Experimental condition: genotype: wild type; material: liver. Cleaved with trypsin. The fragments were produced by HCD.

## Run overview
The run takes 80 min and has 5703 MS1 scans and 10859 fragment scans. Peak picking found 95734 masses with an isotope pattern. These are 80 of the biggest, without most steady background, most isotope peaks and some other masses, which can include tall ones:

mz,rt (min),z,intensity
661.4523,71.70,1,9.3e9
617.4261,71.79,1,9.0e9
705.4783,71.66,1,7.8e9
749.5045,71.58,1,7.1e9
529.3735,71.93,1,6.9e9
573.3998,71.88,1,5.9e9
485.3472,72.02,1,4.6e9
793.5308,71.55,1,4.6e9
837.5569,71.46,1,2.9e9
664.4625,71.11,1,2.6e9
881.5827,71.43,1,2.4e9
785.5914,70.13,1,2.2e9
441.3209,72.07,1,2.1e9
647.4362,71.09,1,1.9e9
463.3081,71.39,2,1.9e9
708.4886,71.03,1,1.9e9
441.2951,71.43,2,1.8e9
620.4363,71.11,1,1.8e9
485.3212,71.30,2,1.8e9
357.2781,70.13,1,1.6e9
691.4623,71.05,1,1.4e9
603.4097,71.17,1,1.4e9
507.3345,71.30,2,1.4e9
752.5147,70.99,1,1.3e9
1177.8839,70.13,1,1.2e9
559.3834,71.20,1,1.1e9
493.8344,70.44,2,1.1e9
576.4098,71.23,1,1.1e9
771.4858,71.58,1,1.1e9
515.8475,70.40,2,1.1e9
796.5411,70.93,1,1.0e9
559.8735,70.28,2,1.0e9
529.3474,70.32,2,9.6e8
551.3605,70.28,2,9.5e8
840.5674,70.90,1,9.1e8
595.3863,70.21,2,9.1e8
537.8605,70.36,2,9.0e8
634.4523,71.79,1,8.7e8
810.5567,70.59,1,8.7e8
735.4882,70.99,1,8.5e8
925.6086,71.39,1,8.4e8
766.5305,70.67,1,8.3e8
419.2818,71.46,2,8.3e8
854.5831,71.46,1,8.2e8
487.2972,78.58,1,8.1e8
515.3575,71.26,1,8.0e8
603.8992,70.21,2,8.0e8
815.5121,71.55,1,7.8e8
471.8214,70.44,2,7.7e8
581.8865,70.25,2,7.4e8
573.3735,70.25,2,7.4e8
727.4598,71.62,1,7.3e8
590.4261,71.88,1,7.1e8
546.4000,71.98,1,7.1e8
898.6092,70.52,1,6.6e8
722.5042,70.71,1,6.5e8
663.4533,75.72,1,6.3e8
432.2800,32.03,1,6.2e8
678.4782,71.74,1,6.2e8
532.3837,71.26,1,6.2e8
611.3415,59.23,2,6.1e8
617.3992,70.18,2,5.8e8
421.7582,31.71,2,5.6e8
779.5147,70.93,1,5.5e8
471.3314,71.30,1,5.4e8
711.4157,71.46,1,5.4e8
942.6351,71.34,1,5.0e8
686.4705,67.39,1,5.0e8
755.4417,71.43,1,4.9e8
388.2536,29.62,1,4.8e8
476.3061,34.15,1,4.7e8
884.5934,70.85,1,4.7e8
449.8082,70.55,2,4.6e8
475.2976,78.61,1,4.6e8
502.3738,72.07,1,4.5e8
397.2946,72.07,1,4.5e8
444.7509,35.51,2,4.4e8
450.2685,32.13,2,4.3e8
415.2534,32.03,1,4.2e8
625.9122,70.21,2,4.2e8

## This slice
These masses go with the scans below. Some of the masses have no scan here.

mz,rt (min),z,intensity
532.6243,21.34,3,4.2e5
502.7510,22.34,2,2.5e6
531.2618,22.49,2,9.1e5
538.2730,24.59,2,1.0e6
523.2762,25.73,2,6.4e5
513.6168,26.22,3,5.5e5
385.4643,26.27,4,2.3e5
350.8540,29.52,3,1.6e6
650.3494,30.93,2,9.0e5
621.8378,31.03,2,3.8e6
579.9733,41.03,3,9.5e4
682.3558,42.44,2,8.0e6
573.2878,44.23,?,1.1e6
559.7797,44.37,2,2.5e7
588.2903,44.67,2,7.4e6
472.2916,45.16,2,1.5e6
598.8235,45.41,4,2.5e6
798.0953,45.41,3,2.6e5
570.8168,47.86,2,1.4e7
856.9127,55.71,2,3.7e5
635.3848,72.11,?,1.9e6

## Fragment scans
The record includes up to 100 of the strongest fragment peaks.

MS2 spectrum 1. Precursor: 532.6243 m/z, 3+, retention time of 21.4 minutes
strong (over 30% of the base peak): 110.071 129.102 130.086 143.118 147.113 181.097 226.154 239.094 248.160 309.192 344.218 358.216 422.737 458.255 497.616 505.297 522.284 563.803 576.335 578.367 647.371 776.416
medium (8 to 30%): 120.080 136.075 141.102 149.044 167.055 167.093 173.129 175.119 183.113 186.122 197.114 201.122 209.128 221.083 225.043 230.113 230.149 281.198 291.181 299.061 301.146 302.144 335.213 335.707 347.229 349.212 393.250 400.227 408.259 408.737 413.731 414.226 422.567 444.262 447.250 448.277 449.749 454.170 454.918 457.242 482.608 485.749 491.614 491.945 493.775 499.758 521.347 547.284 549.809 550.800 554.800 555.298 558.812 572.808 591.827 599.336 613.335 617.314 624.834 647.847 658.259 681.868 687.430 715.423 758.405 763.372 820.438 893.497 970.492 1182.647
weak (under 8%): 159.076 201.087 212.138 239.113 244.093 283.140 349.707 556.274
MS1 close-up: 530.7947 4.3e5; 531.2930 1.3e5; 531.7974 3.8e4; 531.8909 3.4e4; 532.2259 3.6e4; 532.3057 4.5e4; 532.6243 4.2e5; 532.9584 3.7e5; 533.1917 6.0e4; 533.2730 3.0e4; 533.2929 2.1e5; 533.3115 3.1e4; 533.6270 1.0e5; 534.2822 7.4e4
Top candidate: (+57.02)-KPMVLGHEAAGTVTK
Probability: 50%
Other contenders: KPM(+57.02)VLGHEAAGTVTK 20%
The site of the modification is ambiguous.
Peaks accounted for, assuming the first:
  147.113 y1
  248.160 y2
  347.229 y3
  448.277 y4
  505.297 y5
  576.335 y6
  647.371 y7
  776.416 y8
  457.242 y9++
  970.492 y10
  485.749 y10++
  1182.647 y12
  591.827 y12++
  186.122 b1
  129.102 y1-H2O
  130.086 y1-NH3
  230.149 y2-H2O
  758.405 y8-H2O
  230.113 int AGT
  110.071 imm. H

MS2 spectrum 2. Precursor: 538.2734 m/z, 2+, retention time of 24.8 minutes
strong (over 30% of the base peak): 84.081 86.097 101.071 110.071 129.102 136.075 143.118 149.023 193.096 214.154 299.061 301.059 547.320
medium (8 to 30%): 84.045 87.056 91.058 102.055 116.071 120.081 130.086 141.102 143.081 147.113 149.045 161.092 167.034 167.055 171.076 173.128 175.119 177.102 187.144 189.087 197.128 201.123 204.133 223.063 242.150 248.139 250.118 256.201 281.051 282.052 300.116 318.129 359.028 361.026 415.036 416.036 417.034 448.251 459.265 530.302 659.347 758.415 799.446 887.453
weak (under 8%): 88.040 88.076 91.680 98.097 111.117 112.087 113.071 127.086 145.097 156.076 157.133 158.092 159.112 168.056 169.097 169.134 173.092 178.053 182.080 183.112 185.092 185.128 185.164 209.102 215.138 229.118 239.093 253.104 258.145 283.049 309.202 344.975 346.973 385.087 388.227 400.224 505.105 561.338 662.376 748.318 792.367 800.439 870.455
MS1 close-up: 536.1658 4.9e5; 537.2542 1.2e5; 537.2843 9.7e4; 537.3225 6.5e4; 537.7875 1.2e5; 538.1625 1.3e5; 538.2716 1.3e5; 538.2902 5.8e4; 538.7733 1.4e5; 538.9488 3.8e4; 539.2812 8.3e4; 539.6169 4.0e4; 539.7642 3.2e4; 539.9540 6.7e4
Top candidate: STEVEAAVNR
Probability: 90%
Peaks accounted for:
  175.119 y1
  388.227 y3
  459.265 y4
  530.302 y5
  659.347 y6
  758.415 y7
  887.453 y8
  189.087 b2
  318.129 b3
  158.092 y1-NH3
  171.076 b2-H2O
  300.116 b3-H2O
  161.092 a2
  84.045 imm. E-H2O
  87.056 imm. N
  102.055 imm. E
  112.087 imm. R-NH3

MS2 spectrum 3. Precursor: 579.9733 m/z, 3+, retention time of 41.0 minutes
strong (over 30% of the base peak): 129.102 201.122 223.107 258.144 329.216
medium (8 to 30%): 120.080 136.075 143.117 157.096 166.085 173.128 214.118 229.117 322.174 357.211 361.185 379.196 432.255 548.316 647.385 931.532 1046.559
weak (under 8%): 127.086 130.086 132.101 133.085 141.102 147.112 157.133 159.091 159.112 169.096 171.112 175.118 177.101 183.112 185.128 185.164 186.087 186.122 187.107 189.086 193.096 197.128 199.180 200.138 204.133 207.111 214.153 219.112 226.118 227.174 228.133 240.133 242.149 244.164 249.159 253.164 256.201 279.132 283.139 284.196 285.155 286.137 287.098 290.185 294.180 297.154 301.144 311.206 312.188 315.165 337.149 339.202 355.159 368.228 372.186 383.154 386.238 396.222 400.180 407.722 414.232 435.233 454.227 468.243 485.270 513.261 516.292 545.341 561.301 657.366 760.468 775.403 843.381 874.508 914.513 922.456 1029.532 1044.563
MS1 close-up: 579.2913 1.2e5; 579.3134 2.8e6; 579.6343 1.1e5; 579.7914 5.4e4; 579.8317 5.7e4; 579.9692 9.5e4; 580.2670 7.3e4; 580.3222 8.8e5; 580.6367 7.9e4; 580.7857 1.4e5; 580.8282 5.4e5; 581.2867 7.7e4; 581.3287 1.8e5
Top candidate: (+57.02)-VSISTMTSTDLLSAVR
Probability: 40%
Peaks accounted for:
  175.118 y1
  432.255 y4
  545.341 y5
  157.096 b1
  357.211 b3
  1044.563 y10-H2O
  226.118 b2-H2O
  339.202 b3-H2O
  129.102 a1
  329.216 a3

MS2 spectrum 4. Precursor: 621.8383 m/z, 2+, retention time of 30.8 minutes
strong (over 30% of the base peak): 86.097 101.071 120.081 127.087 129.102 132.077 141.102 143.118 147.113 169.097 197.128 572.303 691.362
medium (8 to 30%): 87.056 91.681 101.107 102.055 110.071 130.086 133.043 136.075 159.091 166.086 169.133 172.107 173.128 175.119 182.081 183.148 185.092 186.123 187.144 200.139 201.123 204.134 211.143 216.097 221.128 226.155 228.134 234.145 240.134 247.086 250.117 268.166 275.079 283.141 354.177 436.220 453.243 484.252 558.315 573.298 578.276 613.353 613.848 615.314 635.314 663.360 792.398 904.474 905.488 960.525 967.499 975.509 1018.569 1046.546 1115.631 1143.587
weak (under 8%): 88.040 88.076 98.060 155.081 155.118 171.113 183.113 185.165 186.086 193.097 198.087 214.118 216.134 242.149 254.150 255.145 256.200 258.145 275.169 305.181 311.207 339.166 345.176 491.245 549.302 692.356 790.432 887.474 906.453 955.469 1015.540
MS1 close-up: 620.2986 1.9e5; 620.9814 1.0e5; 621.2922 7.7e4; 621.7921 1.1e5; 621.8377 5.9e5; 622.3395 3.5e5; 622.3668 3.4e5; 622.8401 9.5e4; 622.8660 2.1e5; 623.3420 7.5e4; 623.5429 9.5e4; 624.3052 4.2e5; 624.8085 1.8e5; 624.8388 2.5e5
Top candidate: VPAANVLSQESK
Probability: 99%
Peaks accounted for:
  147.113 y1
  234.145 y2
  491.245 y4
  578.276 y5
  691.362 y6
  790.432 y7
  904.474 y8
  975.509 y9
  1046.546 y10
  572.303 y11++
  197.128 b2
  268.166 b3
  453.243 b5
  129.102 y1-H2O
  130.086 y1-NH3
  216.134 y2-H2O
  345.176 y3-H2O
  436.220 b5-NH3
  169.133 a2
  240.134 int PAA
  354.177 int PAAN
  86.097 imm. L/I
  87.056 imm. N
  101.071 imm. Q
  101.107 imm. K
  102.055 imm. E

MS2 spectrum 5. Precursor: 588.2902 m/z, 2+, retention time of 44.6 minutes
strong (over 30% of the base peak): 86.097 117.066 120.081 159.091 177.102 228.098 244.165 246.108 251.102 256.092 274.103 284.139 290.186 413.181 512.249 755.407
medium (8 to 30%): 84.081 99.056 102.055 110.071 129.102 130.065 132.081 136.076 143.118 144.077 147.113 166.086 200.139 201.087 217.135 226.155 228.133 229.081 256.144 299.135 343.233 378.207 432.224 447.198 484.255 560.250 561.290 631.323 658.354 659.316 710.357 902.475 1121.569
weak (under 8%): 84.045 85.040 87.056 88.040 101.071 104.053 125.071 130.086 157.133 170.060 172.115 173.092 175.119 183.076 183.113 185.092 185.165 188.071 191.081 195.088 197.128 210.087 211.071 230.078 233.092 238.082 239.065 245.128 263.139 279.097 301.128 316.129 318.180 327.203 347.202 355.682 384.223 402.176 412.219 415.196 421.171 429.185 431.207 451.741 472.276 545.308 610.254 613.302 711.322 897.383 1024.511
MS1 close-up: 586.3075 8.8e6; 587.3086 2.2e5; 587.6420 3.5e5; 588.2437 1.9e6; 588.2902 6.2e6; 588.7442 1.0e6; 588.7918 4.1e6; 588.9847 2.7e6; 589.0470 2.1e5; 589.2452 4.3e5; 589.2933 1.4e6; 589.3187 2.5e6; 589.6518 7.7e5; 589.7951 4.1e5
Top candidate: (+57.02)-SEFPWEVPK
Probability: 65%
Other contenders: SE(+57.02)FPWEVPK 5%
The site of the modification is ambiguous.
Peaks accounted for, assuming the first:
  147.113 y1
  244.165 y2
  343.233 y3
  472.276 y4
  658.354 y5
  755.407 y6
  378.207 y6++
  902.475 y7
  451.741 y7++
  274.103 b2
  421.171 b3
  129.102 y1-H2O
  130.086 y1-NH3
  226.155 y2-H2O
  256.092 b2-H2O
  117.066 a1
  246.108 a2
  197.128 int VP
  217.135 int FP-CO
  245.128 int FP
  256.144 int PW-CO
  284.139 int PW
  316.129 int WE
  413.181 int PWE
  415.196 int WEV
  431.207 int FPW
  512.249 int PWEV
  560.250 int EFPW
  84.045 imm. E-H2O
  84.081 imm. K-NH3
  102.055 imm. E
  120.081 imm. F
  159.091 imm. W

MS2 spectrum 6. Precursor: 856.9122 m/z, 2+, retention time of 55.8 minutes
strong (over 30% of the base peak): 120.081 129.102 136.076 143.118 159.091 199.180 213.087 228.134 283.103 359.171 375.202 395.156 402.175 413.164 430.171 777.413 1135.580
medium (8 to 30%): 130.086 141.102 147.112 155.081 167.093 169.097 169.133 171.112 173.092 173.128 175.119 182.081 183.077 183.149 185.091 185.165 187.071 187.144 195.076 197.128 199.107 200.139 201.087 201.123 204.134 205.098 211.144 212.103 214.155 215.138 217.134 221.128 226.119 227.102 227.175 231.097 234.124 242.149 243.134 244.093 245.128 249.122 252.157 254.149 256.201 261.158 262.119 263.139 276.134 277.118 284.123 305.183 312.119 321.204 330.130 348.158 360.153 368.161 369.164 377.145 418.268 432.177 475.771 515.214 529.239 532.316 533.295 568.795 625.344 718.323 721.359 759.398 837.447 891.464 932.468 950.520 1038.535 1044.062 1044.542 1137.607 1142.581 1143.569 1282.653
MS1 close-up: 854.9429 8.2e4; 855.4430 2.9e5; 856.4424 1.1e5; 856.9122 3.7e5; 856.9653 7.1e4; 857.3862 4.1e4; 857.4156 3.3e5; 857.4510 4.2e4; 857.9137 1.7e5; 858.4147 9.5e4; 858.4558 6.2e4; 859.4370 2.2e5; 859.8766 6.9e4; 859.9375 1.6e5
Top candidate: unassigned

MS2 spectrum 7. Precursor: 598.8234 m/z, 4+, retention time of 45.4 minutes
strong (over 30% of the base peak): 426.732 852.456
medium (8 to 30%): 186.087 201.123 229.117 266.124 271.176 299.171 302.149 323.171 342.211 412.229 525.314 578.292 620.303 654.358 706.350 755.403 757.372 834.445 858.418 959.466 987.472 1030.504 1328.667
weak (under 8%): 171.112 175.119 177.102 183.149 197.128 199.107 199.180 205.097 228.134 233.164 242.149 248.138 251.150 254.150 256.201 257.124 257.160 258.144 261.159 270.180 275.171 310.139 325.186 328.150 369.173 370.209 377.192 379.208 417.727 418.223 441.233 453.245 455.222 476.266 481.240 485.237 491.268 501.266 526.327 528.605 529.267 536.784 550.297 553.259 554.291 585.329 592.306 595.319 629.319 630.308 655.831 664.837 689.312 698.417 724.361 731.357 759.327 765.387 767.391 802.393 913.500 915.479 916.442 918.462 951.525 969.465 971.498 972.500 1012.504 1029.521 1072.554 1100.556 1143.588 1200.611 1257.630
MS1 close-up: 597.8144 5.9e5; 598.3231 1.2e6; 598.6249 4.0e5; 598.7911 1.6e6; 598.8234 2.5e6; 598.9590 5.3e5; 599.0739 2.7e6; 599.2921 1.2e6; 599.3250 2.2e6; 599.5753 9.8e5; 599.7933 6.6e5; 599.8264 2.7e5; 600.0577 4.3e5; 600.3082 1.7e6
Top candidate: AGGLATTGDKDILDIVPTEIHQK
Probability: 99%
Peaks accounted for:
  275.171 y2
  412.229 y3
  525.314 y4
  654.358 y5
  755.403 y6
  852.456 y7
  426.732 y7++
  951.525 y8
  476.266 y8++
  186.087 b3
  299.171 b4
  370.209 b5
  629.319 b8
  987.472 b11
  1100.556 b12
  1328.667 b14
  664.837 b14++
  257.160 y2-H2O
  258.144 y2-NH3
  834.445 y7-H2O
  417.727 y7-H2O++
  418.223 y7-NH3++
  453.245 b6-H2O
  554.291 b7-H2O
  969.465 b11-H2O
  485.237 b11-H2O++
  655.831 b14-H2O++
  271.176 a4
  342.211 a5
  1072.554 a12
  171.112 int GL
  197.128 int VP
  199.107 int PT
  201.123 int DI-CO
  228.134 int GGL
  229.117 int DI
  242.149 int GLA
  251.150 int IH
  266.124 int HQ
  310.139 int PTE-H2O
  328.150 int PTE
  379.208 int IHQ
  441.233 int PTEI
  481.240 int TEIH
  578.292 int PTEIH
  706.350 int PTEIHQ

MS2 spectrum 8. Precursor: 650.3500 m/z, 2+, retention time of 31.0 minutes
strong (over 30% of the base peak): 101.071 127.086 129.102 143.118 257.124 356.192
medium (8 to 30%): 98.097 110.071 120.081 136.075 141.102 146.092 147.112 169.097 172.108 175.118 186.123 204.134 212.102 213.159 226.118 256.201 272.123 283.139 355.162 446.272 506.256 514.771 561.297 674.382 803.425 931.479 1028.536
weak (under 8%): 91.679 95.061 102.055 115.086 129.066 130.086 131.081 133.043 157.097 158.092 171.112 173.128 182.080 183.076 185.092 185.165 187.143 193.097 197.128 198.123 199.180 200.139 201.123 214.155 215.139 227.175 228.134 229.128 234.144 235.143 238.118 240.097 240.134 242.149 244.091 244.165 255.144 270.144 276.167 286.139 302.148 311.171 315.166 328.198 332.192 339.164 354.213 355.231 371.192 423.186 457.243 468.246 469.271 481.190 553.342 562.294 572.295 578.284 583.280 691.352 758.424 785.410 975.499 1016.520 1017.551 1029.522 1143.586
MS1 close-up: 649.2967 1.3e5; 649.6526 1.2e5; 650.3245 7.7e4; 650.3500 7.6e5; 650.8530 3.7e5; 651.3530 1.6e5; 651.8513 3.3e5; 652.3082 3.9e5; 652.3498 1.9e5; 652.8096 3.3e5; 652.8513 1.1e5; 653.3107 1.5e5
Top candidate: unknown

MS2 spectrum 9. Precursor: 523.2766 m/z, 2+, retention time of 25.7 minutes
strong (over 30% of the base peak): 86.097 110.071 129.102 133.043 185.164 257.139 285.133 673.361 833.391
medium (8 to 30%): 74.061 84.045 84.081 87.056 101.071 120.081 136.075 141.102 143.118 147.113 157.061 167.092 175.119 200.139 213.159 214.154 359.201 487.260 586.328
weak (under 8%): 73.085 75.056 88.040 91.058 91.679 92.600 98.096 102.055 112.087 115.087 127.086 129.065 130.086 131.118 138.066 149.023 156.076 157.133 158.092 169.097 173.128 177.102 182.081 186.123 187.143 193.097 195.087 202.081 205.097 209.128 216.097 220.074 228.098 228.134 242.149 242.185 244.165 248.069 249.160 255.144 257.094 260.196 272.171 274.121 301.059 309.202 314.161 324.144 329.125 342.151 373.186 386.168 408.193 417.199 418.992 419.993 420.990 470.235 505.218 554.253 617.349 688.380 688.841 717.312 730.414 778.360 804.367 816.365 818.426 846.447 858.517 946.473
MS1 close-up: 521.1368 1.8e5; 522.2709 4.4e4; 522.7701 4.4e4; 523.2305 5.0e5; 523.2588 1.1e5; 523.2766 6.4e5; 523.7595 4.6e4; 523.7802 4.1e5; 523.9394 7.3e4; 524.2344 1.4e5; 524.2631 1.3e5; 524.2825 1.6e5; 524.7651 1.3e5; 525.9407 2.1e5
Top candidate: VLC(+57.02)SVQSPR
Probability: 99%
Peaks accounted for:
  175.119 y1
  272.171 y2
  359.201 y3
  487.260 y4
  586.328 y5
  673.361 y6
  833.391 y7
  417.199 y7++
  946.473 y8
  213.159 b2
  373.186 b3
  158.092 y1-NH3
  255.144 y2-NH3
  470.235 y4-NH3
  816.365 y7-NH3
  408.193 y7-H2O++
  185.164 a2
  84.045 imm. Q-NH3
  86.097 imm. L/I
  101.071 imm. Q
  112.087 imm. R-NH3
  133.043 imm. C(cam)

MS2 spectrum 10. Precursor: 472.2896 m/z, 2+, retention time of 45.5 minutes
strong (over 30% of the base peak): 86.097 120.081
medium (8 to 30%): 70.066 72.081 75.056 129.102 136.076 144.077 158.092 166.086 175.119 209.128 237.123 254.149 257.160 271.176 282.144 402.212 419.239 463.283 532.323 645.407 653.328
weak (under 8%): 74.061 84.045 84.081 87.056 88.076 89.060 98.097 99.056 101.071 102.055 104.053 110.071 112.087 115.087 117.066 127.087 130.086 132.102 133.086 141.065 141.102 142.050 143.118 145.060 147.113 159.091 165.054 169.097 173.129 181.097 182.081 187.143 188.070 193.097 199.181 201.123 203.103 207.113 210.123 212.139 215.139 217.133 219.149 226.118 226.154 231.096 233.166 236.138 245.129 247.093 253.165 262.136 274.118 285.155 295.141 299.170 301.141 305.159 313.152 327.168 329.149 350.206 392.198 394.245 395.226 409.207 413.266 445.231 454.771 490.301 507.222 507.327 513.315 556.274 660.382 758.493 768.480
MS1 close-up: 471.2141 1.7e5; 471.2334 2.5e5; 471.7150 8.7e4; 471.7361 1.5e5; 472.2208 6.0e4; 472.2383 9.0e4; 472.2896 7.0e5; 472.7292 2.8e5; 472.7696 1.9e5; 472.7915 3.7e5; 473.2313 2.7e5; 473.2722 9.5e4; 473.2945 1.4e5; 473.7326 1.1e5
Top candidate: (+57.02)-QILLPFR
Probability: 75%
Peaks accounted for:
  175.119 y1
  419.239 y3
  532.323 y4
  645.407 y5
  758.493 y6
  299.170 b2
  305.159 y2-NH3
  402.212 y3-NH3
  282.144 b2-NH3
  394.245 b3-H2O
  395.226 b3-NH3
  507.327 b4-H2O
  158.092 a1
  271.176 a2
  463.283 p-H2O++
  217.133 int PF-CO
  245.129 int PF
  70.066 imm. P
  84.045 imm. Q-NH3
  86.097 imm. L/I
  101.071 imm. Q
  112.087 imm. R-NH3
  120.081 imm. F

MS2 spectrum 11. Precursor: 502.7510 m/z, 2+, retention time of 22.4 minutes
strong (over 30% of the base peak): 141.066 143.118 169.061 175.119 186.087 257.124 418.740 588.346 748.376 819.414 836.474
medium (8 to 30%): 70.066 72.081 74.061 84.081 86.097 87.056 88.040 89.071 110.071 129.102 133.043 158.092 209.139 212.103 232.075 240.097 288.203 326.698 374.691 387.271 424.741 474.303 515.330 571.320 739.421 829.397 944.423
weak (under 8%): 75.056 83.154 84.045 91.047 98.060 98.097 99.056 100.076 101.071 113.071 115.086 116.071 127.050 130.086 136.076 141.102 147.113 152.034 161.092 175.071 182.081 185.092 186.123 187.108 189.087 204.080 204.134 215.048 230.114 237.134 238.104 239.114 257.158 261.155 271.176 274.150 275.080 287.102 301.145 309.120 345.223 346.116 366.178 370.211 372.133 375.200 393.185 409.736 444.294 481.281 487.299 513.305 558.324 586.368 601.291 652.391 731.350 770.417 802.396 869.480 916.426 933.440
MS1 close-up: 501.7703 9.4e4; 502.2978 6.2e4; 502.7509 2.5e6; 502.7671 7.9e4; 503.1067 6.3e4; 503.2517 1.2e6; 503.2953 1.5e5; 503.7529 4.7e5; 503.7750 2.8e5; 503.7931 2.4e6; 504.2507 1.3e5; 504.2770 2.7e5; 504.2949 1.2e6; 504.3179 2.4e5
Top candidate: ANAC(+57.02)NSVIR
Probability: 99%
Peaks accounted for:
  175.119 y1
  288.203 y2
  387.271 y3
  474.303 y4
  588.346 y5
  748.376 y6
  374.691 y6++
  819.414 y7
  186.087 b2
  257.124 b3
  271.176 y2-NH3
  571.320 y5-NH3
  731.350 y6-NH3
  366.178 y6-NH3++
  916.426 y8-NH3
  169.061 b2-NH3
  239.114 b3-H2O
  240.097 b3-NH3
  158.092 a2
  187.108 int SV
  204.080 int AC(+57.02)-CO
  232.075 int AC(+57.02)
  275.080 int C(+57.02)N
  346.116 int NAC(+57.02)
  72.081 imm. V
  86.097 imm. L/I
  87.056 imm. N
  133.043 imm. C(cam)

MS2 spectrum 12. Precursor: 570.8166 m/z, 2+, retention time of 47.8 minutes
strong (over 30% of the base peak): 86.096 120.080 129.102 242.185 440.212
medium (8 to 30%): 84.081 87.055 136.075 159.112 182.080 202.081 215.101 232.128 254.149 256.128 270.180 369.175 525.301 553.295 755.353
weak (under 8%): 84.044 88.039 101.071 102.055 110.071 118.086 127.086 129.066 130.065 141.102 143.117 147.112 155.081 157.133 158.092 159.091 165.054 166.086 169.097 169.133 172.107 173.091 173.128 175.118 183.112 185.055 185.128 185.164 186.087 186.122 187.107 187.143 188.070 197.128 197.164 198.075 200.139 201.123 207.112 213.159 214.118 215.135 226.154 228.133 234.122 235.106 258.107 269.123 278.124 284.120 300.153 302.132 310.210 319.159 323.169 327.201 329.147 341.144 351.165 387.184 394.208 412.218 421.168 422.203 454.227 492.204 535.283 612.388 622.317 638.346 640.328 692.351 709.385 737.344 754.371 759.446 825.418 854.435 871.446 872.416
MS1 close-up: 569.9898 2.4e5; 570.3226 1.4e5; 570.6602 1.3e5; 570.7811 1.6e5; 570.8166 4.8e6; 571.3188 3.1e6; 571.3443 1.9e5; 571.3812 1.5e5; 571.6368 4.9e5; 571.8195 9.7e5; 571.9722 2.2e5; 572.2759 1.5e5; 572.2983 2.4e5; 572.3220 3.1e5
Top candidate: (+57.02)-VLPGVDALSNV
Probability: 70%
Peaks accounted for:
  118.086 y1
  232.128 y2
  319.159 y3
  871.446 y9
  270.180 b2
  638.346 b6
  709.385 b7
  214.118 y2-H2O
  215.101 y2-NH3
  302.132 y3-NH3
  129.102 a1
  242.185 a2
  127.086 int PG-CO
  155.081 int PG
  157.133 int AL-CO
  173.128 int LS-CO
  183.112 int LS-H2O
  185.128 int AL
  201.123 int LS
  202.081 int SN
  254.149 int PGV
  300.153 int DAL
  369.175 int PGVD
  387.184 int DALS
  440.212 int PGVDA
  553.295 int PGVDAL
  86.096 imm. L/I
  87.055 imm. N
  88.039 imm. D

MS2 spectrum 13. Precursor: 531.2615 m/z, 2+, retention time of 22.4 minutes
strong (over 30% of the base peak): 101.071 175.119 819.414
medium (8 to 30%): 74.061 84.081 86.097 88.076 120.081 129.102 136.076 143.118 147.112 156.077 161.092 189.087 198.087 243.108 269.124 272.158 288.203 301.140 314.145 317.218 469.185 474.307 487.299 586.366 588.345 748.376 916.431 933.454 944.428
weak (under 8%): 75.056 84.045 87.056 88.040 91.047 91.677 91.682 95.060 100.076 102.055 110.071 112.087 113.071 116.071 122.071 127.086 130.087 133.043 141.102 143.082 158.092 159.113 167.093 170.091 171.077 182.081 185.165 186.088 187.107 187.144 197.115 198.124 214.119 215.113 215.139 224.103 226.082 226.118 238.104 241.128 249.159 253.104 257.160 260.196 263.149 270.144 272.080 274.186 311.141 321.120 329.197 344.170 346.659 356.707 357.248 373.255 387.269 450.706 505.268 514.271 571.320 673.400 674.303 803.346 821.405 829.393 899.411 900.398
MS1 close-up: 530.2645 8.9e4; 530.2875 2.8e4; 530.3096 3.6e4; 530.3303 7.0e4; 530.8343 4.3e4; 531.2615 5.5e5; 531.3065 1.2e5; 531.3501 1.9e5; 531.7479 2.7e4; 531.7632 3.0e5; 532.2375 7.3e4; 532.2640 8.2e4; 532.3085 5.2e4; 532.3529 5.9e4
Against scan 11, this peptide measures about 57.02 Da heavier. Shared peaks include scan 11's y1, y2, y3, y4, y5, y6 and y7. Shifted by that mass: scan 11's b2 to 243.108, b3 to 314.145.
Top candidate: (+57.02)-ANAC(+57.02)NSVIR
Probability: 85%
Peaks accounted for:
  175.119 y1
  288.203 y2
  387.269 y3
  474.307 y4
  588.345 y5
  748.376 y6
  819.414 y7
  933.454 y8
  243.108 b2
  314.145 b3
  158.092 y1-NH3
  571.320 y5-NH3
  916.431 y8-NH3
  226.082 b2-NH3
  101.071 a1
  215.113 a2
  159.113 int SV-CO
  186.088 int NA
  187.107 int SV
  86.097 imm. L/I
  87.056 imm. N
  112.087 imm. R-NH3
  133.043 imm. C(cam)

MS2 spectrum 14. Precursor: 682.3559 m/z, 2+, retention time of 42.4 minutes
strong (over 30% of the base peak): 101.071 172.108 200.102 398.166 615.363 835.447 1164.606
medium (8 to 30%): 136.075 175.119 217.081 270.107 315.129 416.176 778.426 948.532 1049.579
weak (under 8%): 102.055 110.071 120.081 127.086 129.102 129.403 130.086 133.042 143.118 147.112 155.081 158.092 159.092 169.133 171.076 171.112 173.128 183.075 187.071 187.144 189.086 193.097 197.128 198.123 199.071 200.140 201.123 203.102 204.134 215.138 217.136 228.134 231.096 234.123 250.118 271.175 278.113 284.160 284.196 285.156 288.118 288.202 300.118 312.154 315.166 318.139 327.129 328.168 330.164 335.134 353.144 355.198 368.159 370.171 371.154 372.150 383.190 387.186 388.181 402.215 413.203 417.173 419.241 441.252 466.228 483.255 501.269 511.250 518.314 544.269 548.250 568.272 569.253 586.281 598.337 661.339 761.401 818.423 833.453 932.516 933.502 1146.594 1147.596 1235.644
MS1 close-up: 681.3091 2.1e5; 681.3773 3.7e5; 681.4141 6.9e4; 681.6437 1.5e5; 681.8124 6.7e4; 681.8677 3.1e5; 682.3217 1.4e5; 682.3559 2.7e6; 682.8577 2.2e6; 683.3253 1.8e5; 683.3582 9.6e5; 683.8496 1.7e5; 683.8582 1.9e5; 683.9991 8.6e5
Top candidate: (+57.02)-AADTIGYPVMIR
Probability: 80%
Peaks accounted for:
  175.119 y1
  288.202 y2
  419.241 y3
  518.314 y4
  615.363 y5
  778.426 y6
  835.447 y7
  948.532 y8
  1049.579 y9
  1164.606 y10
  1235.644 y11
  200.102 b2
  315.129 b3
  416.176 b4
  586.281 b6
  158.092 y1-NH3
  271.175 y2-NH3
  402.215 y3-NH3
  598.337 y5-NH3
  761.401 y6-NH3
  818.423 y7-NH3
  1146.594 y10-H2O
  398.166 b4-H2O
  511.250 b5-H2O
  568.272 b6-H2O
  101.071 a1
  172.108 a2
  388.181 a4
  143.118 int IG-CO
  169.133 int PV-CO
  171.112 int IG
  187.071 int AD
  187.144 int TI-CO
  189.086 int DT-CO
  197.128 int PV
  199.071 int DT-H2O
  215.138 int TI
  217.081 int DT
  270.107 int ADT-H2O
  288.118 int ADT
  312.154 int DTI-H2O
  328.168 int PVM
  330.164 int DTI
  387.186 int DTIG
  441.252 int PVMI
  136.075 imm. Y
  1147.596 y10-H2O isotope

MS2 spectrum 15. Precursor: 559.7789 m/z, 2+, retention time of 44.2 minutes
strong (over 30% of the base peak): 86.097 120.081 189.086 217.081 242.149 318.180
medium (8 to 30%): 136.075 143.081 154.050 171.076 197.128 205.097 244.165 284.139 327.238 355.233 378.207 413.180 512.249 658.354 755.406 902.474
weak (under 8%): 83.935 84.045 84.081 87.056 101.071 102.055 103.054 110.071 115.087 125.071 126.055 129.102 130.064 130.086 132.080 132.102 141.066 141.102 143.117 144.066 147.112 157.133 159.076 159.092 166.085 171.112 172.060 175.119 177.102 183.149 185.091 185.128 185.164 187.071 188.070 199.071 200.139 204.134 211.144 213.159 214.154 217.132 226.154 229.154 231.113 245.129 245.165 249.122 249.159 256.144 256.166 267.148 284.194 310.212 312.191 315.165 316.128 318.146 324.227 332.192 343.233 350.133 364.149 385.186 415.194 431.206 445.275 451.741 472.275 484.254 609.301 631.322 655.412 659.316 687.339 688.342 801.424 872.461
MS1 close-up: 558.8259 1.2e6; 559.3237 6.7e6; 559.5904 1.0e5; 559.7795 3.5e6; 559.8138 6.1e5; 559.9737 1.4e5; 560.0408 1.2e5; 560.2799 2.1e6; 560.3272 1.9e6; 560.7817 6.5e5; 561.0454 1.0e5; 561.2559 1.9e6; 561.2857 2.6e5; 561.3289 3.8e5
Top candidate: SEFPWEVPK
Probability: 99%
Peaks accounted for:
  147.112 y1
  244.165 y2
  343.233 y3
  472.275 y4
  658.354 y5
  755.406 y6
  378.207 y6++
  902.474 y7
  451.741 y7++
  217.081 b2
  364.149 b3
  129.102 y1-H2O
  130.086 y1-NH3
  226.154 y2-H2O
  199.071 b2-H2O
  189.086 a2
  413.180 int PWE
  415.194 int WEV
  431.206 int FPW
  512.249 int PWEV
  609.301 int PWEVP
  84.045 imm. E-H2O
  84.081 imm. K-NH3
  102.055 imm. E
  120.081 imm. F
  159.092 imm. W

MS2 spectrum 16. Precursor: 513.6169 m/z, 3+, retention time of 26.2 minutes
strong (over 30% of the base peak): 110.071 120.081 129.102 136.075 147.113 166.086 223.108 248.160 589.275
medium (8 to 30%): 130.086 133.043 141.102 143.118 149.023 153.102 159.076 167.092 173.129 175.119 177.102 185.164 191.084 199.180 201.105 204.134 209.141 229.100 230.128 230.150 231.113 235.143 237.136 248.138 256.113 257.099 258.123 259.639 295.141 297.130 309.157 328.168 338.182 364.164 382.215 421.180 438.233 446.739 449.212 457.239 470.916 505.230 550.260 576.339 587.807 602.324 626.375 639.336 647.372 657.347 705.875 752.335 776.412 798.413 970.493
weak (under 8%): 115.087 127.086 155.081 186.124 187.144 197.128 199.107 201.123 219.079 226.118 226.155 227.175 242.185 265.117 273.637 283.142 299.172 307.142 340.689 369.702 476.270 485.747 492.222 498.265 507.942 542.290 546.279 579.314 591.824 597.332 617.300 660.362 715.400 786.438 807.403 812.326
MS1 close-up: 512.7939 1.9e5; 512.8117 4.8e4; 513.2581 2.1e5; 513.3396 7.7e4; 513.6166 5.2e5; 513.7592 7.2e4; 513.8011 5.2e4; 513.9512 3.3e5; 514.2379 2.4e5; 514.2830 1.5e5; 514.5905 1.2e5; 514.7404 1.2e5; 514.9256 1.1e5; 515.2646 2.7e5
Top candidate: KPMVLGHEAAGTVTK
Probability: 99%
Peaks accounted for:
  147.113 y1
  248.160 y2
  576.339 y6
  647.372 y7
  776.412 y8
  457.239 y9++
  970.493 y10
  485.747 y10++
  542.290 y11++
  591.824 y12++
  657.347 y13++
  705.875 y14++
  470.916 y14+++
  226.155 b2
  626.375 b6
  382.215 b7++
  446.739 b8++
  546.279 b11++
  129.102 y1-H2O
  130.086 y1-NH3
  230.150 y2-H2O
  587.807 b12-H2O++
  507.942 p-NH3+++
  328.168 int PMV
  110.071 imm. H

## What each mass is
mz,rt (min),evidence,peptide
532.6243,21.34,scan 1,(+57.02)-KPMVLGHEAAGTVTK (uncertain)
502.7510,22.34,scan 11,ANAC(+57.02)NSVIR
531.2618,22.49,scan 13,(+57.02)-ANAC(+57.02)NSVIR
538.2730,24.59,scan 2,STEVEAAVNR
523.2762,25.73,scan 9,VLC(+57.02)SVQSPR
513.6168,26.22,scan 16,KPMVLGHEAAGTVTK
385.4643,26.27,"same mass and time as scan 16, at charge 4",KPMVLGHEAAGTVTK
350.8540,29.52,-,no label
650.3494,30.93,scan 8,no label
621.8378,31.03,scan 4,VPAANVLSQESK
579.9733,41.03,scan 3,(+57.02)-VSISTMTSTDLLSAVR (only a guess)
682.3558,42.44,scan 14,(+57.02)-AADTIGYPVMIR (uncertain)
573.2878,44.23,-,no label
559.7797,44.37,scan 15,SEFPWEVPK
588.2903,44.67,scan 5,(+57.02)-SEFPWEVPK (uncertain)
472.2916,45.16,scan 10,(+57.02)-QILLPFR (uncertain)
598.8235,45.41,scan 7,AGGLATTGDKDILDIVPTEIHQK
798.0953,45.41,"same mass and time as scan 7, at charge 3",AGGLATTGDKDILDIVPTEIHQK
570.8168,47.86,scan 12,(+57.02)-VLPGVDALSNV (uncertain)
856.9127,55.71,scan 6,no label
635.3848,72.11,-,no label